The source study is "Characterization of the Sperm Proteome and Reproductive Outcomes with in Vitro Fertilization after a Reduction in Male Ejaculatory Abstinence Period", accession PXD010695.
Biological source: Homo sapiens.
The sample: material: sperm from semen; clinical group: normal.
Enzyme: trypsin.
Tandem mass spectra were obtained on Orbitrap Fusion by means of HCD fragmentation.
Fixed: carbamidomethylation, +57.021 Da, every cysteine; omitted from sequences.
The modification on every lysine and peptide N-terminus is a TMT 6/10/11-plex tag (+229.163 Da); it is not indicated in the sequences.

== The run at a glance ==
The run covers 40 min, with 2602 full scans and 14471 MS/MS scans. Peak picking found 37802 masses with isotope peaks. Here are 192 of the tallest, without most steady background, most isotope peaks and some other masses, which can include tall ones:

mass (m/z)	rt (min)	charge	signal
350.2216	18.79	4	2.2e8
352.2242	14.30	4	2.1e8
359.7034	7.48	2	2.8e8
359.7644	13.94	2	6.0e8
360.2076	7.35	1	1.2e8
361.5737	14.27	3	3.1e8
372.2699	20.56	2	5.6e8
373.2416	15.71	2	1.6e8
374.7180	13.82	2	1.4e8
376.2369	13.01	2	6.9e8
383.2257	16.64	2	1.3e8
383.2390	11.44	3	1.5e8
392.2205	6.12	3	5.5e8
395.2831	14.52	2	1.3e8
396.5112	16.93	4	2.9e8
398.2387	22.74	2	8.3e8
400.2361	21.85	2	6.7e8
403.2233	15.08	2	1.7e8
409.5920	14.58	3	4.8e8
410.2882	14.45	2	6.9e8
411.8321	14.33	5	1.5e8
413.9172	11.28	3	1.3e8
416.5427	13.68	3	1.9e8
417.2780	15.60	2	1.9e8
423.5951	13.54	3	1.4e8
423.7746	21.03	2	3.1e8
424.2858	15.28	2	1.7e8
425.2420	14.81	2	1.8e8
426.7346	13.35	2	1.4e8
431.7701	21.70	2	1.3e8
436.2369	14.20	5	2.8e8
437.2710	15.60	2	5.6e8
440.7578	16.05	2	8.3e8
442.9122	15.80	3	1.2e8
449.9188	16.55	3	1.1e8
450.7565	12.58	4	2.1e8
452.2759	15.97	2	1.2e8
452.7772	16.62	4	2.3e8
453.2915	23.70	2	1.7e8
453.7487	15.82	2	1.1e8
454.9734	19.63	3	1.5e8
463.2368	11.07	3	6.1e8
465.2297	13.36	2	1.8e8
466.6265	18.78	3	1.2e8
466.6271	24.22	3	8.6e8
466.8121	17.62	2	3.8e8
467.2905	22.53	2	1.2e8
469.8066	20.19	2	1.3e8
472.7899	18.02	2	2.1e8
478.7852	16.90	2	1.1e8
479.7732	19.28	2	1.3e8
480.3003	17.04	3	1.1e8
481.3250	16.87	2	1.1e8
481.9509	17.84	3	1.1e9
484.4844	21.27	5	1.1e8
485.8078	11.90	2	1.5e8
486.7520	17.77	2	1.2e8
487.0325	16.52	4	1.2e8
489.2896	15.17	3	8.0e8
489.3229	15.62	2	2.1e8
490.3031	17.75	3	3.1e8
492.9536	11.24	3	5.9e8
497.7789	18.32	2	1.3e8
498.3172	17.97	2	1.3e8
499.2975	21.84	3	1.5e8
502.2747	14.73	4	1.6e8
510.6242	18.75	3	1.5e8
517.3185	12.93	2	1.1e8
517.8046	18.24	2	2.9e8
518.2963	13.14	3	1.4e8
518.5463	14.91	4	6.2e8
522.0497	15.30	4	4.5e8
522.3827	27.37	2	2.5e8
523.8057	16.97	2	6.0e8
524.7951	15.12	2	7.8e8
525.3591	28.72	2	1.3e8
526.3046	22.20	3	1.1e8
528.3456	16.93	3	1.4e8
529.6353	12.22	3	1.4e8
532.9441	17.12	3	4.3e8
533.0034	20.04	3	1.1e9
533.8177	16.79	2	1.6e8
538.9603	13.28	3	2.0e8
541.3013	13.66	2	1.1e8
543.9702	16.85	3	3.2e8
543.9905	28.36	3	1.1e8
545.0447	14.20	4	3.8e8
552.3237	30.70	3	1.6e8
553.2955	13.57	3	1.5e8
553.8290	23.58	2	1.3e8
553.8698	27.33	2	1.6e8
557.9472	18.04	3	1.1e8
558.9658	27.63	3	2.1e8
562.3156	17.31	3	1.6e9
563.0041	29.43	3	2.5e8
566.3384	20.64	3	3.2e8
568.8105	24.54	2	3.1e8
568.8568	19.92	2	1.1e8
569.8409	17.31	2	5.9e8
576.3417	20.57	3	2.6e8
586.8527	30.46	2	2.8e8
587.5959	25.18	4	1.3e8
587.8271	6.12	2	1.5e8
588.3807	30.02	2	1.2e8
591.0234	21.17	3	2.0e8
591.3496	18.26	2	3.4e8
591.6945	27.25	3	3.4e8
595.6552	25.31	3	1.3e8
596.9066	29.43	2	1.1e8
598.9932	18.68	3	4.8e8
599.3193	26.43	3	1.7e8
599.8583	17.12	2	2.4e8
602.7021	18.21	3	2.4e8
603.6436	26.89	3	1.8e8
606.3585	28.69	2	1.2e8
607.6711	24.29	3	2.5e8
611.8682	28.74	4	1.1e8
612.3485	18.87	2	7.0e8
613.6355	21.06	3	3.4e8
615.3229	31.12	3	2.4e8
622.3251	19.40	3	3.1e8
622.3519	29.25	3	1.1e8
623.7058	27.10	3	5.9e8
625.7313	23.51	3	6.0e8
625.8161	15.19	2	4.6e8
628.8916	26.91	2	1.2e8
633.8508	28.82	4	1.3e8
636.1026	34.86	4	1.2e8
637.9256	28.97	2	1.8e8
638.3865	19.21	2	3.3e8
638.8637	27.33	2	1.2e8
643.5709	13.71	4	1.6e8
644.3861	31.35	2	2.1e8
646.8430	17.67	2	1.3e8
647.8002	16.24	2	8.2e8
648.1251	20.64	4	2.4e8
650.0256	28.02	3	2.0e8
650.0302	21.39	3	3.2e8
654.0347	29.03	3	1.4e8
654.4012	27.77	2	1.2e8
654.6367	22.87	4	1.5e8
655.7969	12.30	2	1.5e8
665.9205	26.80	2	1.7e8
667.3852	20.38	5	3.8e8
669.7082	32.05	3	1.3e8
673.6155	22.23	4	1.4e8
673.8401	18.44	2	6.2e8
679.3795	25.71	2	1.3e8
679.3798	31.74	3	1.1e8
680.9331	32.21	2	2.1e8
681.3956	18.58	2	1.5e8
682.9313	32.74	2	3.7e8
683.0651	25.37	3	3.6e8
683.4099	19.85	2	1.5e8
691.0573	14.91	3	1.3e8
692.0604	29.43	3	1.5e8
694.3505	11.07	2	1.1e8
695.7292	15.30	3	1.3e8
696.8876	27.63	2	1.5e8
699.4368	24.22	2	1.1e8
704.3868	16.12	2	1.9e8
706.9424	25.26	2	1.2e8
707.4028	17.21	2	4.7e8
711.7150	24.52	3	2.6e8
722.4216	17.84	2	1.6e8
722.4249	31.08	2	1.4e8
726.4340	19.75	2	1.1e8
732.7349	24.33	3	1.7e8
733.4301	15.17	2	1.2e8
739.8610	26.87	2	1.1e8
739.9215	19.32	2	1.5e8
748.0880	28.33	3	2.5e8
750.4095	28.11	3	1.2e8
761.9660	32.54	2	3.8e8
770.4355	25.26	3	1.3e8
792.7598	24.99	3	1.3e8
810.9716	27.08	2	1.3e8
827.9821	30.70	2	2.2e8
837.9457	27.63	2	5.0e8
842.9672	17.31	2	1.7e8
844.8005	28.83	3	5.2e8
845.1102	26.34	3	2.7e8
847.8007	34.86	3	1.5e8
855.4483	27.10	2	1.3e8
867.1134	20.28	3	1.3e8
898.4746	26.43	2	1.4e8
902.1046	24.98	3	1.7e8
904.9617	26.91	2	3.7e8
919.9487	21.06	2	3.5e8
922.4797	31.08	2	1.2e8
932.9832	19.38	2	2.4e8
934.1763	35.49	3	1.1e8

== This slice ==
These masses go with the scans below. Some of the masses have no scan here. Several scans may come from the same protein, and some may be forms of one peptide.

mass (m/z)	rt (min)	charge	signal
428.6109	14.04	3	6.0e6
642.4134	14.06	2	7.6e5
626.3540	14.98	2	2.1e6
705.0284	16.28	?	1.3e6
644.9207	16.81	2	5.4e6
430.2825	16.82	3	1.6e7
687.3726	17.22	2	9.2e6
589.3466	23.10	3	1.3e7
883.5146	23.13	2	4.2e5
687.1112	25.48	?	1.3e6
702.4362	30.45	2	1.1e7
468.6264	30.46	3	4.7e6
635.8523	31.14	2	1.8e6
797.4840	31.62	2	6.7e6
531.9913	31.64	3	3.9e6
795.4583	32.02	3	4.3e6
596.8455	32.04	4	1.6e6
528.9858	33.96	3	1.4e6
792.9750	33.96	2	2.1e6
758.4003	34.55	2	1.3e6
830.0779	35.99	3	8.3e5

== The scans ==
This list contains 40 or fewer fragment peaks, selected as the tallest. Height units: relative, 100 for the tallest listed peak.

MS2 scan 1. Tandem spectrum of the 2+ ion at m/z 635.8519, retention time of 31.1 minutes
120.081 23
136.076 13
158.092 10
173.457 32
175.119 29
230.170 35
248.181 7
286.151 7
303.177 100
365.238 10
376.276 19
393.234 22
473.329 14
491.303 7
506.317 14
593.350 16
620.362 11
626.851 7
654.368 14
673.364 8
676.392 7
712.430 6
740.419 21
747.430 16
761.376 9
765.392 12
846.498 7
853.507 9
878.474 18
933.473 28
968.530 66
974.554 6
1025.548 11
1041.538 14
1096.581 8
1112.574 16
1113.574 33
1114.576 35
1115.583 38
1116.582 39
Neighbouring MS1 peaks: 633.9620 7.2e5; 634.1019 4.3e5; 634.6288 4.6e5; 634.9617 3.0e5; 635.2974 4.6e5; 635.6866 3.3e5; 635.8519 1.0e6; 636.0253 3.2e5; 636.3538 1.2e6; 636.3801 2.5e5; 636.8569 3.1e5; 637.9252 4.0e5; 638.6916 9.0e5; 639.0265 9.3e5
Annotated peaks:
- y1 +R, 175.119
- y3 +GA, 303.177
- y7, 765.392
- y8 +L, 878.474
- b1 +Y, 393.234
- b2 +L, 506.317
- b3 +S, 593.350
- b4 +F, 740.419
- b5 +L, 853.507
- b6 +D, 968.530
- b7 +G, 1025.548
- b8 +A, 1096.581
- y1-NH3, 158.092
- y3-NH3, 286.151
- a1, 365.238
- precursor-H2O(2+), 626.851
- imm. F, 120.081
- imm. Y, 136.076
- intact tag, 230.170
Shortlist:
1. YLSFLDGAR 0.99

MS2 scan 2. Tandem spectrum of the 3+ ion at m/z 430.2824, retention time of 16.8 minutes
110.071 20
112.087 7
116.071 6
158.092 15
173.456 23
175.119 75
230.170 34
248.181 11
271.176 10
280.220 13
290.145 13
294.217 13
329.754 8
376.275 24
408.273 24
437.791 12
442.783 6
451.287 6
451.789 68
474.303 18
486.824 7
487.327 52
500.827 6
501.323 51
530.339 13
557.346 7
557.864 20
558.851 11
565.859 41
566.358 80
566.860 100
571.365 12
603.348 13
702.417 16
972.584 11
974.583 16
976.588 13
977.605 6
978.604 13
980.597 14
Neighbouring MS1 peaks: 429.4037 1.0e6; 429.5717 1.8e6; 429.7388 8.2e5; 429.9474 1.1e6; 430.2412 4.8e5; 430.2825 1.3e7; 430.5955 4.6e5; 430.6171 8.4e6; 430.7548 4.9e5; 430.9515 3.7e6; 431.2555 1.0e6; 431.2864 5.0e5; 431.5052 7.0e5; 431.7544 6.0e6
Annotated peaks:
- y1 +R, 175.119
- y4 +SVL, 474.303
- y5 +E, 603.348
- y6 +V, 702.417
- b1(2+) +K, 294.217
- b3(2+) +VE, 408.273
- b4(2+) +S, 451.789
- b5(2+) +V, 501.323
- b6(2+) +L, 557.864
- y1-NH3, 158.092
- y2-NH3, 271.176
- b4-H2O(2+), 442.783
- imm. R-NH3, 112.087
- intact tag, 230.170
Shortlist:
1. KVESVLR 0.99

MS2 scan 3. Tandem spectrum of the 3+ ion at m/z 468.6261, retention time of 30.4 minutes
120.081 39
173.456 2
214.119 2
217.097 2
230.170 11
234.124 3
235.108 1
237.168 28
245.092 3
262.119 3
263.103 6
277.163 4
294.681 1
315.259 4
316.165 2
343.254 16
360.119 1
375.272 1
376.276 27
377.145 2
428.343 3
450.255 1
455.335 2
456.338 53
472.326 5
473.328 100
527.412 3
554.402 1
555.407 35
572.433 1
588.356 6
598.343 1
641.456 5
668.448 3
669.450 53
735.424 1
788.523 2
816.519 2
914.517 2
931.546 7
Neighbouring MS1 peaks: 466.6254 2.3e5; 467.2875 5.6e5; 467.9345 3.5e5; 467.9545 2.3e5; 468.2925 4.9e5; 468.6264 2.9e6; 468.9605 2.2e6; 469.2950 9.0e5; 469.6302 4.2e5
Annotated peaks:
- y1 +K, 376.276
- y2 +P, 473.328
- y2(2+), 237.168
- y3 +D, 588.356
- y3(2+), 294.681
- y4 +F, 735.424
- b1 +L, 343.254
- b2 +L, 456.338
- b3 +V, 555.407
- b4 +N, 669.450
- b5 +F, 816.519
- b6 +D, 931.546
- b6-NH3, 914.517
- a1, 315.259
- a2, 428.343
- a3, 527.412
- a4, 641.456
- a5, 788.523
- VN internal, 214.119
- NF-CO internal, 234.124
- FD-CO internal, 235.108
- NF internal, 262.119
- FD internal, 263.103
- NFD internal, 377.145
- imm. F, 120.081
- intact tag, 230.170
Shortlist:
1. LLVNFDPK 0.99

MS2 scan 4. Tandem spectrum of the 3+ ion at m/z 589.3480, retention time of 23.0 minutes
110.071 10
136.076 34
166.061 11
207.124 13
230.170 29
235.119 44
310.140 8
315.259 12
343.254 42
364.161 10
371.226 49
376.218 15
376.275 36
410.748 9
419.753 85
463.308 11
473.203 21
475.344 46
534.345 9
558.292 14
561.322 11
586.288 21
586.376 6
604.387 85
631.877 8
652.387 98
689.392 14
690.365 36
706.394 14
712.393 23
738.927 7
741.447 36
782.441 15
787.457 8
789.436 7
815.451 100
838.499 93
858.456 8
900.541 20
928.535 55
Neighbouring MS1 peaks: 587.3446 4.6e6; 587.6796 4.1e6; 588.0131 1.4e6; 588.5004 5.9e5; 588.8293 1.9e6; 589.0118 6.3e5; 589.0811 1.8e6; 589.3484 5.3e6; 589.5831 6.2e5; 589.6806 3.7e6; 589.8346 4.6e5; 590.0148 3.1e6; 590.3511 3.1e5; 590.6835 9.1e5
Annotated peaks:
- y1 +K, 376.275
- y2 +V, 475.344
- y3 +E, 604.387
- y4 +H, 741.447
- y4(2+), 371.226
- y5 +P, 838.499
- y5(2+), 419.753
- y10(2+), 712.393
- b1 +L, 343.254
- b4 +PPD, 652.387
- b5 +Y, 815.451
- b6 +I, 928.535
- y3-H2O, 586.376
- y5-H2O(2+), 410.748
- a1, 315.259
- a5, 787.457
- a6, 900.541
- PH-CO internal, 207.124
- PH internal, 235.119
- PPD internal, 310.140
- PHE internal, 364.161
- PPDY internal, 473.203
- PPDYI internal, 586.288
- imm. H, 110.071
- imm. Y, 136.076
- intact tag, 230.170
Shortlist:
1. LPPDYIPHEVK 0.99

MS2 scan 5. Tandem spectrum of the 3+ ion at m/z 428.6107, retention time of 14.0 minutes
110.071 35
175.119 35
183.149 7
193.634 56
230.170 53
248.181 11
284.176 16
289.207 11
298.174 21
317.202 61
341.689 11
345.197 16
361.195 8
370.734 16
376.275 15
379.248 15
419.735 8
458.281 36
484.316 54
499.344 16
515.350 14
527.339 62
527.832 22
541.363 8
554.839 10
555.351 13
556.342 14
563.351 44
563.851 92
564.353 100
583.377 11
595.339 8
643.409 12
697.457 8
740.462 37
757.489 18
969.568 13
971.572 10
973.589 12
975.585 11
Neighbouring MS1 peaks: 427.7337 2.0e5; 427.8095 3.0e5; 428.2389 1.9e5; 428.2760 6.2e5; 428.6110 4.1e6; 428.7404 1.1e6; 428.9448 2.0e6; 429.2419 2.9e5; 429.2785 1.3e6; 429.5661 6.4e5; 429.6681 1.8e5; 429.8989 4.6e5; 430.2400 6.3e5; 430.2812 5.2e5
Annotated peaks:
- y1 +R, 175.119
- y4 +PQK, 757.489
- y4(2+), 379.248
- y6(2+) +PL, 484.316
- b1 +S, 317.202
- b3 +PL, 527.339
- y2-NH3, 515.350
- y3-NH3, 643.409
- y4-NH3, 740.462
- y4-NH3(2+), 370.734
- a1, 289.207
- a3, 499.344
- PQK internal, 583.377
- intact tag, 230.170
Shortlist:
1. SPLPQKR 0.95

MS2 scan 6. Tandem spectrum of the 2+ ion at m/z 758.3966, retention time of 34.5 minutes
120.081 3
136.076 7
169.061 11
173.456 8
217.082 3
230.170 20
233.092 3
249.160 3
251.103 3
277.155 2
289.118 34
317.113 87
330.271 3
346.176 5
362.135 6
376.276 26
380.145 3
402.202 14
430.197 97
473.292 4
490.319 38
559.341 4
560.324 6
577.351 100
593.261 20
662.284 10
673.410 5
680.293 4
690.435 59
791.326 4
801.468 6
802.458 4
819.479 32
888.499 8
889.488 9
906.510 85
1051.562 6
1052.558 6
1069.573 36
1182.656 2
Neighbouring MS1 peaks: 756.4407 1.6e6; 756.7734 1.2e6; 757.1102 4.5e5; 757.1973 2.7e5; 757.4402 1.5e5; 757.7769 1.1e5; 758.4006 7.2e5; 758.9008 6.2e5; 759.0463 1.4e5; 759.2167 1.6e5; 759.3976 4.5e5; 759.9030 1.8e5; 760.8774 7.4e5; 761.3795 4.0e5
Annotated peaks: none made
Shortlist: unknown

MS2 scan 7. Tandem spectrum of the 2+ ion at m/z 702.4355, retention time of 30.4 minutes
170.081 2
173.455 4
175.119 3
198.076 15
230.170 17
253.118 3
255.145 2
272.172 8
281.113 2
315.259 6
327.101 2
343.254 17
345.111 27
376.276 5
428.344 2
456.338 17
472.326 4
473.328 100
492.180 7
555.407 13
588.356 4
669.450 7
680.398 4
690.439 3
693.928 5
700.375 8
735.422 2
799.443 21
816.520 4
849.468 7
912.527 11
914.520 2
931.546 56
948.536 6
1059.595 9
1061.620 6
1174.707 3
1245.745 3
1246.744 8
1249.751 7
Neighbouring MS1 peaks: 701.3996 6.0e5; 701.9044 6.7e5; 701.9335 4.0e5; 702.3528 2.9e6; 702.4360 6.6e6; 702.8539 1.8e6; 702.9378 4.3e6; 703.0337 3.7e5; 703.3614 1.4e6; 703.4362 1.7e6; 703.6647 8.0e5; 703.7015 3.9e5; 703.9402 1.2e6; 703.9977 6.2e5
The same neutral mass as scan 3, at another charge and at about the same time. Recurring here: scan 3's b3, b4, b5, b6, y1, y2, y3 and y4.
Annotated peaks:
- y1 +K, 376.276
- y2 +P, 473.328
- y3 +D, 588.356
- y4 +F, 735.422
- y5 +N, 849.468
- y6 +V, 948.536
- y7 +L, 1061.620
- b1 +L, 343.254
- b2 +L, 456.338
- b3 +V, 555.407
- b4 +N, 669.450
- b5 +F, 816.520
- b6 +D, 931.546
- b6-NH3, 914.520
- a1, 315.259
- a2, 428.344
- precursor-NH3(2+), 693.928
- intact tag, 230.170
Shortlist:
1. LLVNFDPK 0.99

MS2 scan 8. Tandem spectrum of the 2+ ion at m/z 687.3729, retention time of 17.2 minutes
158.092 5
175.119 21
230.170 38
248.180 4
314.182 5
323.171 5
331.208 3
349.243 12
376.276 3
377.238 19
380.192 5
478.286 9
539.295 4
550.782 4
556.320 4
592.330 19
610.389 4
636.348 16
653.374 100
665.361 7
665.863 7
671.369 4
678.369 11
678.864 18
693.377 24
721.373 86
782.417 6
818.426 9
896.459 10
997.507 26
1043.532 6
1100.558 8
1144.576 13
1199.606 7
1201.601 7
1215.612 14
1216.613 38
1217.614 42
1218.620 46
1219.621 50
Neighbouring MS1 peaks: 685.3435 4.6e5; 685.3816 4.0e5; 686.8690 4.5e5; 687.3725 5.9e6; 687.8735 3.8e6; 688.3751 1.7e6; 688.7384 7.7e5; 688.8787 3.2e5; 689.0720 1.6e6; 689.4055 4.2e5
Annotated peaks:
- y1 +R, 175.119
- y3 +GV, 331.208
- y5 +PQ, 556.320
- y6 +P, 653.374
- y7 +E, 782.417
- y8 +N, 896.459
- y9 +T, 997.507
- b1 +F, 377.238
- b2 +T, 478.286
- b3 +N, 592.330
- b4 +E, 721.373
- b5 +P, 818.426
- b7 +PQ, 1043.532
- b8 +G, 1100.558
- y1-NH3, 158.092
- y3-NH3, 314.182
- y5-NH3, 539.295
- y6-NH3, 636.348
- a1, 349.243
- a4, 693.377
- precursor-H2O(2+), 678.369
- precursor-NH3(2+), 678.864
- PPQ internal, 323.171
- PPQG internal, 380.192
- intact tag, 230.170
Shortlist:
1. FTNEPPQGVR 0.99

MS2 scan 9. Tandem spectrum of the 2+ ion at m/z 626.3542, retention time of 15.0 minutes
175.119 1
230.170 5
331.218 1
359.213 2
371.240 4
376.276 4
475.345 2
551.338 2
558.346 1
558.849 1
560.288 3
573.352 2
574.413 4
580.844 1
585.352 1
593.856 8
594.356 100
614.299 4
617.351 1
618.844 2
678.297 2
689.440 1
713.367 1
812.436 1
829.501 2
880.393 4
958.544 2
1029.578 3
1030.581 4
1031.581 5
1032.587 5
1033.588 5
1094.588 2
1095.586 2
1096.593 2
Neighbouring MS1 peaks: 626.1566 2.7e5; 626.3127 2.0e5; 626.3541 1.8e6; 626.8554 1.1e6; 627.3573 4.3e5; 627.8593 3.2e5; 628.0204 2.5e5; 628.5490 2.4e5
Annotated peaks:
- y1 +K, 376.276
- y2 +V, 475.345
- y3 +V, 574.413
- y4 +D, 689.440
- b1 +E, 359.213
- b4 +GM(+15.99)D, 678.297
- y6-CH4SO, 829.501
- b4-CH4SO, 614.299
- b5-CH4SO, 713.367
- b6-CH4SO, 812.436
- a1, 331.218
- precursor-CH4SO(2+), 594.356
- precursor-H2O(2+), 617.351
- intact tag, 230.170
Shortlist:
1. EGM(+15.99)DVVK 0.90

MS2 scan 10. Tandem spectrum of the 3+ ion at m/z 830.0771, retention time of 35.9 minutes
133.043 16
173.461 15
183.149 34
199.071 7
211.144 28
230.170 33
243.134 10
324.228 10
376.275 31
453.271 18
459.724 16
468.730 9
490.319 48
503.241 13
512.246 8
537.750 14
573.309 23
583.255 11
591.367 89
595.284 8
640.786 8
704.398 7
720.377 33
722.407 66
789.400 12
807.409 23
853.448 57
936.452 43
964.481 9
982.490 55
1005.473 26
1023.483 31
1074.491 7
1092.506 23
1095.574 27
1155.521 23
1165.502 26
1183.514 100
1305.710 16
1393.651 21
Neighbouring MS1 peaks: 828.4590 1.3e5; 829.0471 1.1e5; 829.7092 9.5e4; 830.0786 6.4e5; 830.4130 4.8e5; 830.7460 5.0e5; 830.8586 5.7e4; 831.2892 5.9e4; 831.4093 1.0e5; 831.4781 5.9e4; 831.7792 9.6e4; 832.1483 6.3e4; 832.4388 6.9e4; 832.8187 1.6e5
Annotated peaks:
- y1 +K, 376.275
- y2 +N, 490.319
- y3 +T, 591.367
- y4 +M, 722.407
- y5 +M, 853.448
- y6 +E, 982.490
- y7 +L, 1095.574
- y9 +PL, 1305.710
- b3 +IDD, 573.309
- b4 +F, 720.377
- b5 +S, 807.409
- b6 +E, 936.452
- b7 +S, 1023.483
- b8 +C, 1183.514
- b10 +PL, 1393.651
- y4-H2O, 704.398
- y6-H2O, 964.481
- b5-H2O, 789.400
- b7-H2O, 1005.473
- b8-H2O, 1165.502
- a8, 1155.521
- PL-CO internal, 183.149
- PL internal, 211.144
- LE internal, 243.134
- PLL internal, 324.228
- PLLE internal, 453.271
- imm. C(cam), 133.043
- intact tag, 230.170
Shortlist:
1. IDDFSESCPLLEMMTNK 0.99

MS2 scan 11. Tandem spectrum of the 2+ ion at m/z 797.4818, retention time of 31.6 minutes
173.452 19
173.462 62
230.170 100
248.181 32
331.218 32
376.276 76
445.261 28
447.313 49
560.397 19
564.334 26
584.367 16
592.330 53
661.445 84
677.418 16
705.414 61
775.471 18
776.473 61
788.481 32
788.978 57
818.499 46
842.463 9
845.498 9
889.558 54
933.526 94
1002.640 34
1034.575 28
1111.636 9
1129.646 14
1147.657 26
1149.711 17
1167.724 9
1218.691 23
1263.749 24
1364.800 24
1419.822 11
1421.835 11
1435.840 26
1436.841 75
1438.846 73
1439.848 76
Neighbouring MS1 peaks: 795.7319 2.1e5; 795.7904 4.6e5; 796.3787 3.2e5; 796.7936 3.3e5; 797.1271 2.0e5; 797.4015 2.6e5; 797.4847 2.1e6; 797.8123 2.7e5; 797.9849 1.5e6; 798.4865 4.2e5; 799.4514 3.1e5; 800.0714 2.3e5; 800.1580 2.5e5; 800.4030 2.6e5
Annotated peaks:
- y1 +K, 376.276
- y2 +A, 447.313
- y3 +I, 560.397
- y4 +T, 661.445
- y5 +D, 776.473
- y6 +I, 889.558
- y7 +L, 1002.640
- y8 +F, 1149.711
- y9 +N, 1263.749
- b1 +T, 331.218
- b2 +N, 445.261
- b3 +F, 592.330
- b4 +L, 705.414
- b5 +I, 818.499
- b6 +D, 933.526
- b7 +T, 1034.575
- b8 +I, 1147.657
- b9 +A, 1218.691
- b8-H2O, 1129.646
- a3, 564.334
- a4, 677.418
- precursor-H2O(2+), 788.481
- precursor-NH3(2+), 788.978
- intact tag, 230.170
Shortlist:
1. TNFLIDTIAK 0.99

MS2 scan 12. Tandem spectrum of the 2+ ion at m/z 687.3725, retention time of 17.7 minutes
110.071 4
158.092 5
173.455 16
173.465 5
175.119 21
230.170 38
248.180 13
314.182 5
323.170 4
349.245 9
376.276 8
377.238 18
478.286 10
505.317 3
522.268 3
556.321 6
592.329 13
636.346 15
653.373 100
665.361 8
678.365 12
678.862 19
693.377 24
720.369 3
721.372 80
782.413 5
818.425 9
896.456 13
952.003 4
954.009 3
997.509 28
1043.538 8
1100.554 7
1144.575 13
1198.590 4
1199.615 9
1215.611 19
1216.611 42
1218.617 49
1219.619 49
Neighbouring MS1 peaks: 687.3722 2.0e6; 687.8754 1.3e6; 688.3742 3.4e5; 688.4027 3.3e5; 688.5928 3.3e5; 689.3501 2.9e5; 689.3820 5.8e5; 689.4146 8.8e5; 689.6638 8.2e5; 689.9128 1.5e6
The same precursor as scan 8. Shared peaks include scan 8's b7, b8, y1, y5, y6, y7, y8 and y9.
Annotated peaks:
- y1 +R, 175.119
- y5, 556.321
- y6 +P, 653.373
- y7 +E, 782.413
- y8 +N, 896.456
- y9 +T, 997.509
- b1 +F, 377.238
- b2 +T, 478.286
- b3 +N, 592.329
- b4 +E, 721.372
- b5 +P, 818.425
- b7 +PQ, 1043.538
- b8 +G, 1100.554
- b9 +V, 1199.615
- y1-NH3, 158.092
- y3-NH3, 314.182
- y6-NH3, 636.346
- a1, 349.245
- a4, 693.377
- precursor-H2O(2+), 678.365
- precursor-NH3(2+), 678.862
- PPQ internal, 323.170
- intact tag, 230.170
Shortlist:
1. FTNEPPQGVR 0.99

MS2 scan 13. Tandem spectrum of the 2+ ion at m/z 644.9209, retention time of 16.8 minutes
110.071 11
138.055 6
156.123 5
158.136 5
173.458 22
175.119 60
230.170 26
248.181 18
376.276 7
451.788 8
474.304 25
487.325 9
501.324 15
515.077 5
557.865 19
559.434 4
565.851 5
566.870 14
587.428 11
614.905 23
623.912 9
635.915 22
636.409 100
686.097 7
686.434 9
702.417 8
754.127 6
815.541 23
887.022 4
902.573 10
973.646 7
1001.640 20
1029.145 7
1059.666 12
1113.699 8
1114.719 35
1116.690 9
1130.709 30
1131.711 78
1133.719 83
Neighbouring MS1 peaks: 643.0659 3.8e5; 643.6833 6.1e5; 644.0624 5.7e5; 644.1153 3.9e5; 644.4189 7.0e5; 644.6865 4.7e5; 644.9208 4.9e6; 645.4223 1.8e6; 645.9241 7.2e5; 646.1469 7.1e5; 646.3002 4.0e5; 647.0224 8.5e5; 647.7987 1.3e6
Same neutral mass as scan 2, in a different charge state and at about the same time. Shared peaks include scan 2's b4(2+), b5(2+), b6(2+), y1, y4 and y6.
Annotated peaks:
- y1 +R, 175.119
- y4 +SVL, 474.304
- y6 +VE, 702.417
- b1 +K, 587.428
- b3 +VE, 815.541
- b4 +S, 902.573
- b4(2+), 451.788
- b5 +V, 1001.640
- b5(2+), 501.324
- b6 +L, 1114.719
- b6(2+), 557.865
- a1, 559.434
- a5, 973.646
- precursor-H2O(2+), 635.915
- precursor-NH3(2+), 636.409
- intact tag, 230.170
Shortlist:
1. KVESVLR 0.95

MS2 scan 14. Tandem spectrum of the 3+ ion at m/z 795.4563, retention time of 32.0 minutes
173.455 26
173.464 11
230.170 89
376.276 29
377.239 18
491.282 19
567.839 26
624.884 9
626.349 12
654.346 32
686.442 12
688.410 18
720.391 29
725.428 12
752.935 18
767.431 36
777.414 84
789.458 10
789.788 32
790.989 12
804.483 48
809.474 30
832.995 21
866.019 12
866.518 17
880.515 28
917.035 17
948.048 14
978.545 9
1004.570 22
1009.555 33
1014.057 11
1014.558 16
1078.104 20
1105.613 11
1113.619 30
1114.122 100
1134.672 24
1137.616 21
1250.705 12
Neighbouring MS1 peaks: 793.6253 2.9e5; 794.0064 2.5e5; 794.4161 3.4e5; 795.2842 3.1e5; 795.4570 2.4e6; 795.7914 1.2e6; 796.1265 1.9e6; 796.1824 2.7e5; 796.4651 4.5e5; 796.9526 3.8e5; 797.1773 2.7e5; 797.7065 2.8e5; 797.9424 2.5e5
Annotated peaks:
- y1 +K, 376.276
- y4 +PSC, 720.391
- y5 +G, 777.414
- y6 +K, 1134.672
- y6(2+), 567.839
- y8(2+) +QI, 688.410
- y9(2+) +E, 752.935
- y10(2+) +I, 809.474
- y11(2+) +I, 866.019
- y13(2+) +NY, 1004.570
- b1 +F, 377.239
- b2 +N, 491.282
- b3 +Y, 654.346
- b4 +I, 767.431
- b5 +I, 880.515
- b6 +E, 1009.555
- b7 +Q, 1137.616
- b8 +I, 1250.705
- b9(2+) +K, 804.483
- b10(2+) +G, 832.995
- a3, 626.349
- precursor-H2O(3+), 789.458
- precursor-NH3(3+), 789.788
- intact tag, 230.170
- y11(2+) iso1, 866.518
Shortlist:
1. FNYIIEQIKGPSCK 0.99

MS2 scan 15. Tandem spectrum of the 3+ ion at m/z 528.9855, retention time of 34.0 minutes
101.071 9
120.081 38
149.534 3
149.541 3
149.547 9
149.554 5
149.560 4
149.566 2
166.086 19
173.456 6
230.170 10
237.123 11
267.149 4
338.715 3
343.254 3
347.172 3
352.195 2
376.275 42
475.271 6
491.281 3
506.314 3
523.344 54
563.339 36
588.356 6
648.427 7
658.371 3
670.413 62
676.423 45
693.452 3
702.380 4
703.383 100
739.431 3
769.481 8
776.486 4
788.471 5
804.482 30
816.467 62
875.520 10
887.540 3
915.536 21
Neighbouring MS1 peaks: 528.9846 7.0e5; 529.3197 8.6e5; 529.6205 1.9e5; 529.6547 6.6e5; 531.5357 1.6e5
Annotated peaks:
- y1 +K, 376.275
- y2 +F, 523.344
- y3 +F, 670.413
- y4 +V, 769.481
- b3 +GTS, 475.271
- b4 +L, 588.356
- b5 +D, 703.383
- b6 +L, 816.467
- b7 +V, 915.536
- y2-NH3, 506.314
- a6, 788.471
- a7, 887.540
- imm. F, 120.081
- intact tag, 230.170
Shortlist:
1. GTSLDLVFFK 0.99

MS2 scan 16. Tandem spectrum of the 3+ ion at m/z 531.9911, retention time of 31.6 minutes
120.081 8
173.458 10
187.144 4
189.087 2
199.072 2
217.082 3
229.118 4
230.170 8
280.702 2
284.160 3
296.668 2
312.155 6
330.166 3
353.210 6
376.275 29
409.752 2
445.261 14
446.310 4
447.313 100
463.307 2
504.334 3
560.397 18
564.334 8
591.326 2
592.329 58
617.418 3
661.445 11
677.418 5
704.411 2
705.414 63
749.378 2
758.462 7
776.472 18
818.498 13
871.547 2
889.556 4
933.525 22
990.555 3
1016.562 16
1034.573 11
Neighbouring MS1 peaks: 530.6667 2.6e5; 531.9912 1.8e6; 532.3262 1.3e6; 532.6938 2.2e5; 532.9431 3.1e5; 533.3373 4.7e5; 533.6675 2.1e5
Same neutral mass as scan 11, at another charge and at about the same time. Recurring here: scan 11's b6, b7, y1, y2, y3, y4, y5 and y6.
Annotated peaks:
- y1 +K, 376.275
- y2 +A, 447.313
- y3 +I, 560.397
- y3(2+), 280.702
- y4 +T, 661.445
- y5 +D, 776.472
- y6 +I, 889.556
- b2 +TN, 445.261
- b3 +F, 592.329
- b4 +L, 705.414
- b5 +I, 818.498
- b6 +D, 933.525
- b7 +T, 1034.573
- y5-H2O, 758.462
- y6-H2O, 871.547
- b7-H2O, 1016.562
- a3, 564.334
- a4, 677.418
- DT-CO internal, 189.087
- DT-H2O internal, 199.072
- DT internal, 217.082
- ID internal, 229.118
- IDT-H2O internal, 312.155
- IDT internal, 330.166
- imm. F, 120.081
- intact tag, 230.170
Shortlist:
1. TNFLIDTIAK 0.99

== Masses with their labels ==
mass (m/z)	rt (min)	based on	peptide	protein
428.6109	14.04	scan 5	SPLPQKR	DNAH8
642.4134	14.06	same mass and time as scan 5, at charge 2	SPLPQKR	DNAH8
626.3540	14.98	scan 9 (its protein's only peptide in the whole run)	EGM(+15.99)DVVK	PPIF (rests on one peptide)
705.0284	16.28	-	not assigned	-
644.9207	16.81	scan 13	KVESVLR	DNAH8
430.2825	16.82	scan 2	KVESVLR	DNAH8
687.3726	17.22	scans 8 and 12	FTNEPPQGVR	DNAH8
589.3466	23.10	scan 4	LPPDYIPHEVK	DNAH8
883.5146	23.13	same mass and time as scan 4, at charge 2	LPPDYIPHEVK	DNAH8
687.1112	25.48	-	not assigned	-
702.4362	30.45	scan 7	LLVNFDPK	DNAH8
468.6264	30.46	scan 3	LLVNFDPK	DNAH8
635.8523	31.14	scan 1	YLSFLDGAR	DNAH8
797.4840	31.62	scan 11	TNFLIDTIAK	DNAH8
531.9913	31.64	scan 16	TNFLIDTIAK	DNAH8
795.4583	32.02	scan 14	FNYIIEQIKGPSCK	DNAH8
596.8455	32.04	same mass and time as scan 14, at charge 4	FNYIIEQIKGPSCK	DNAH8
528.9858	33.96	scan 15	GTSLDLVFFK	DNAH8
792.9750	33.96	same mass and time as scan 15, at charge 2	GTSLDLVFFK	DNAH8
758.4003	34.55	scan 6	not assigned	-
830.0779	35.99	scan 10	IDDFSESCPLLEMMTNK	DNAH8

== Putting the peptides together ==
- Scans 1, 2, 3, 4, 5, 7, 8, 10, 11, 12, 13, 14, 15 and 16: 10 peptides of Dynein axonemal heavy chain 8 (DNAH8, Q96JB1). These scans cover residues 95-103, 186-199, 597-604, 671-677, 1339-1355, 2438-2447, 2787-2796, 3726-3732, 4014-4023 and 4232-4242 of its 4490 residues.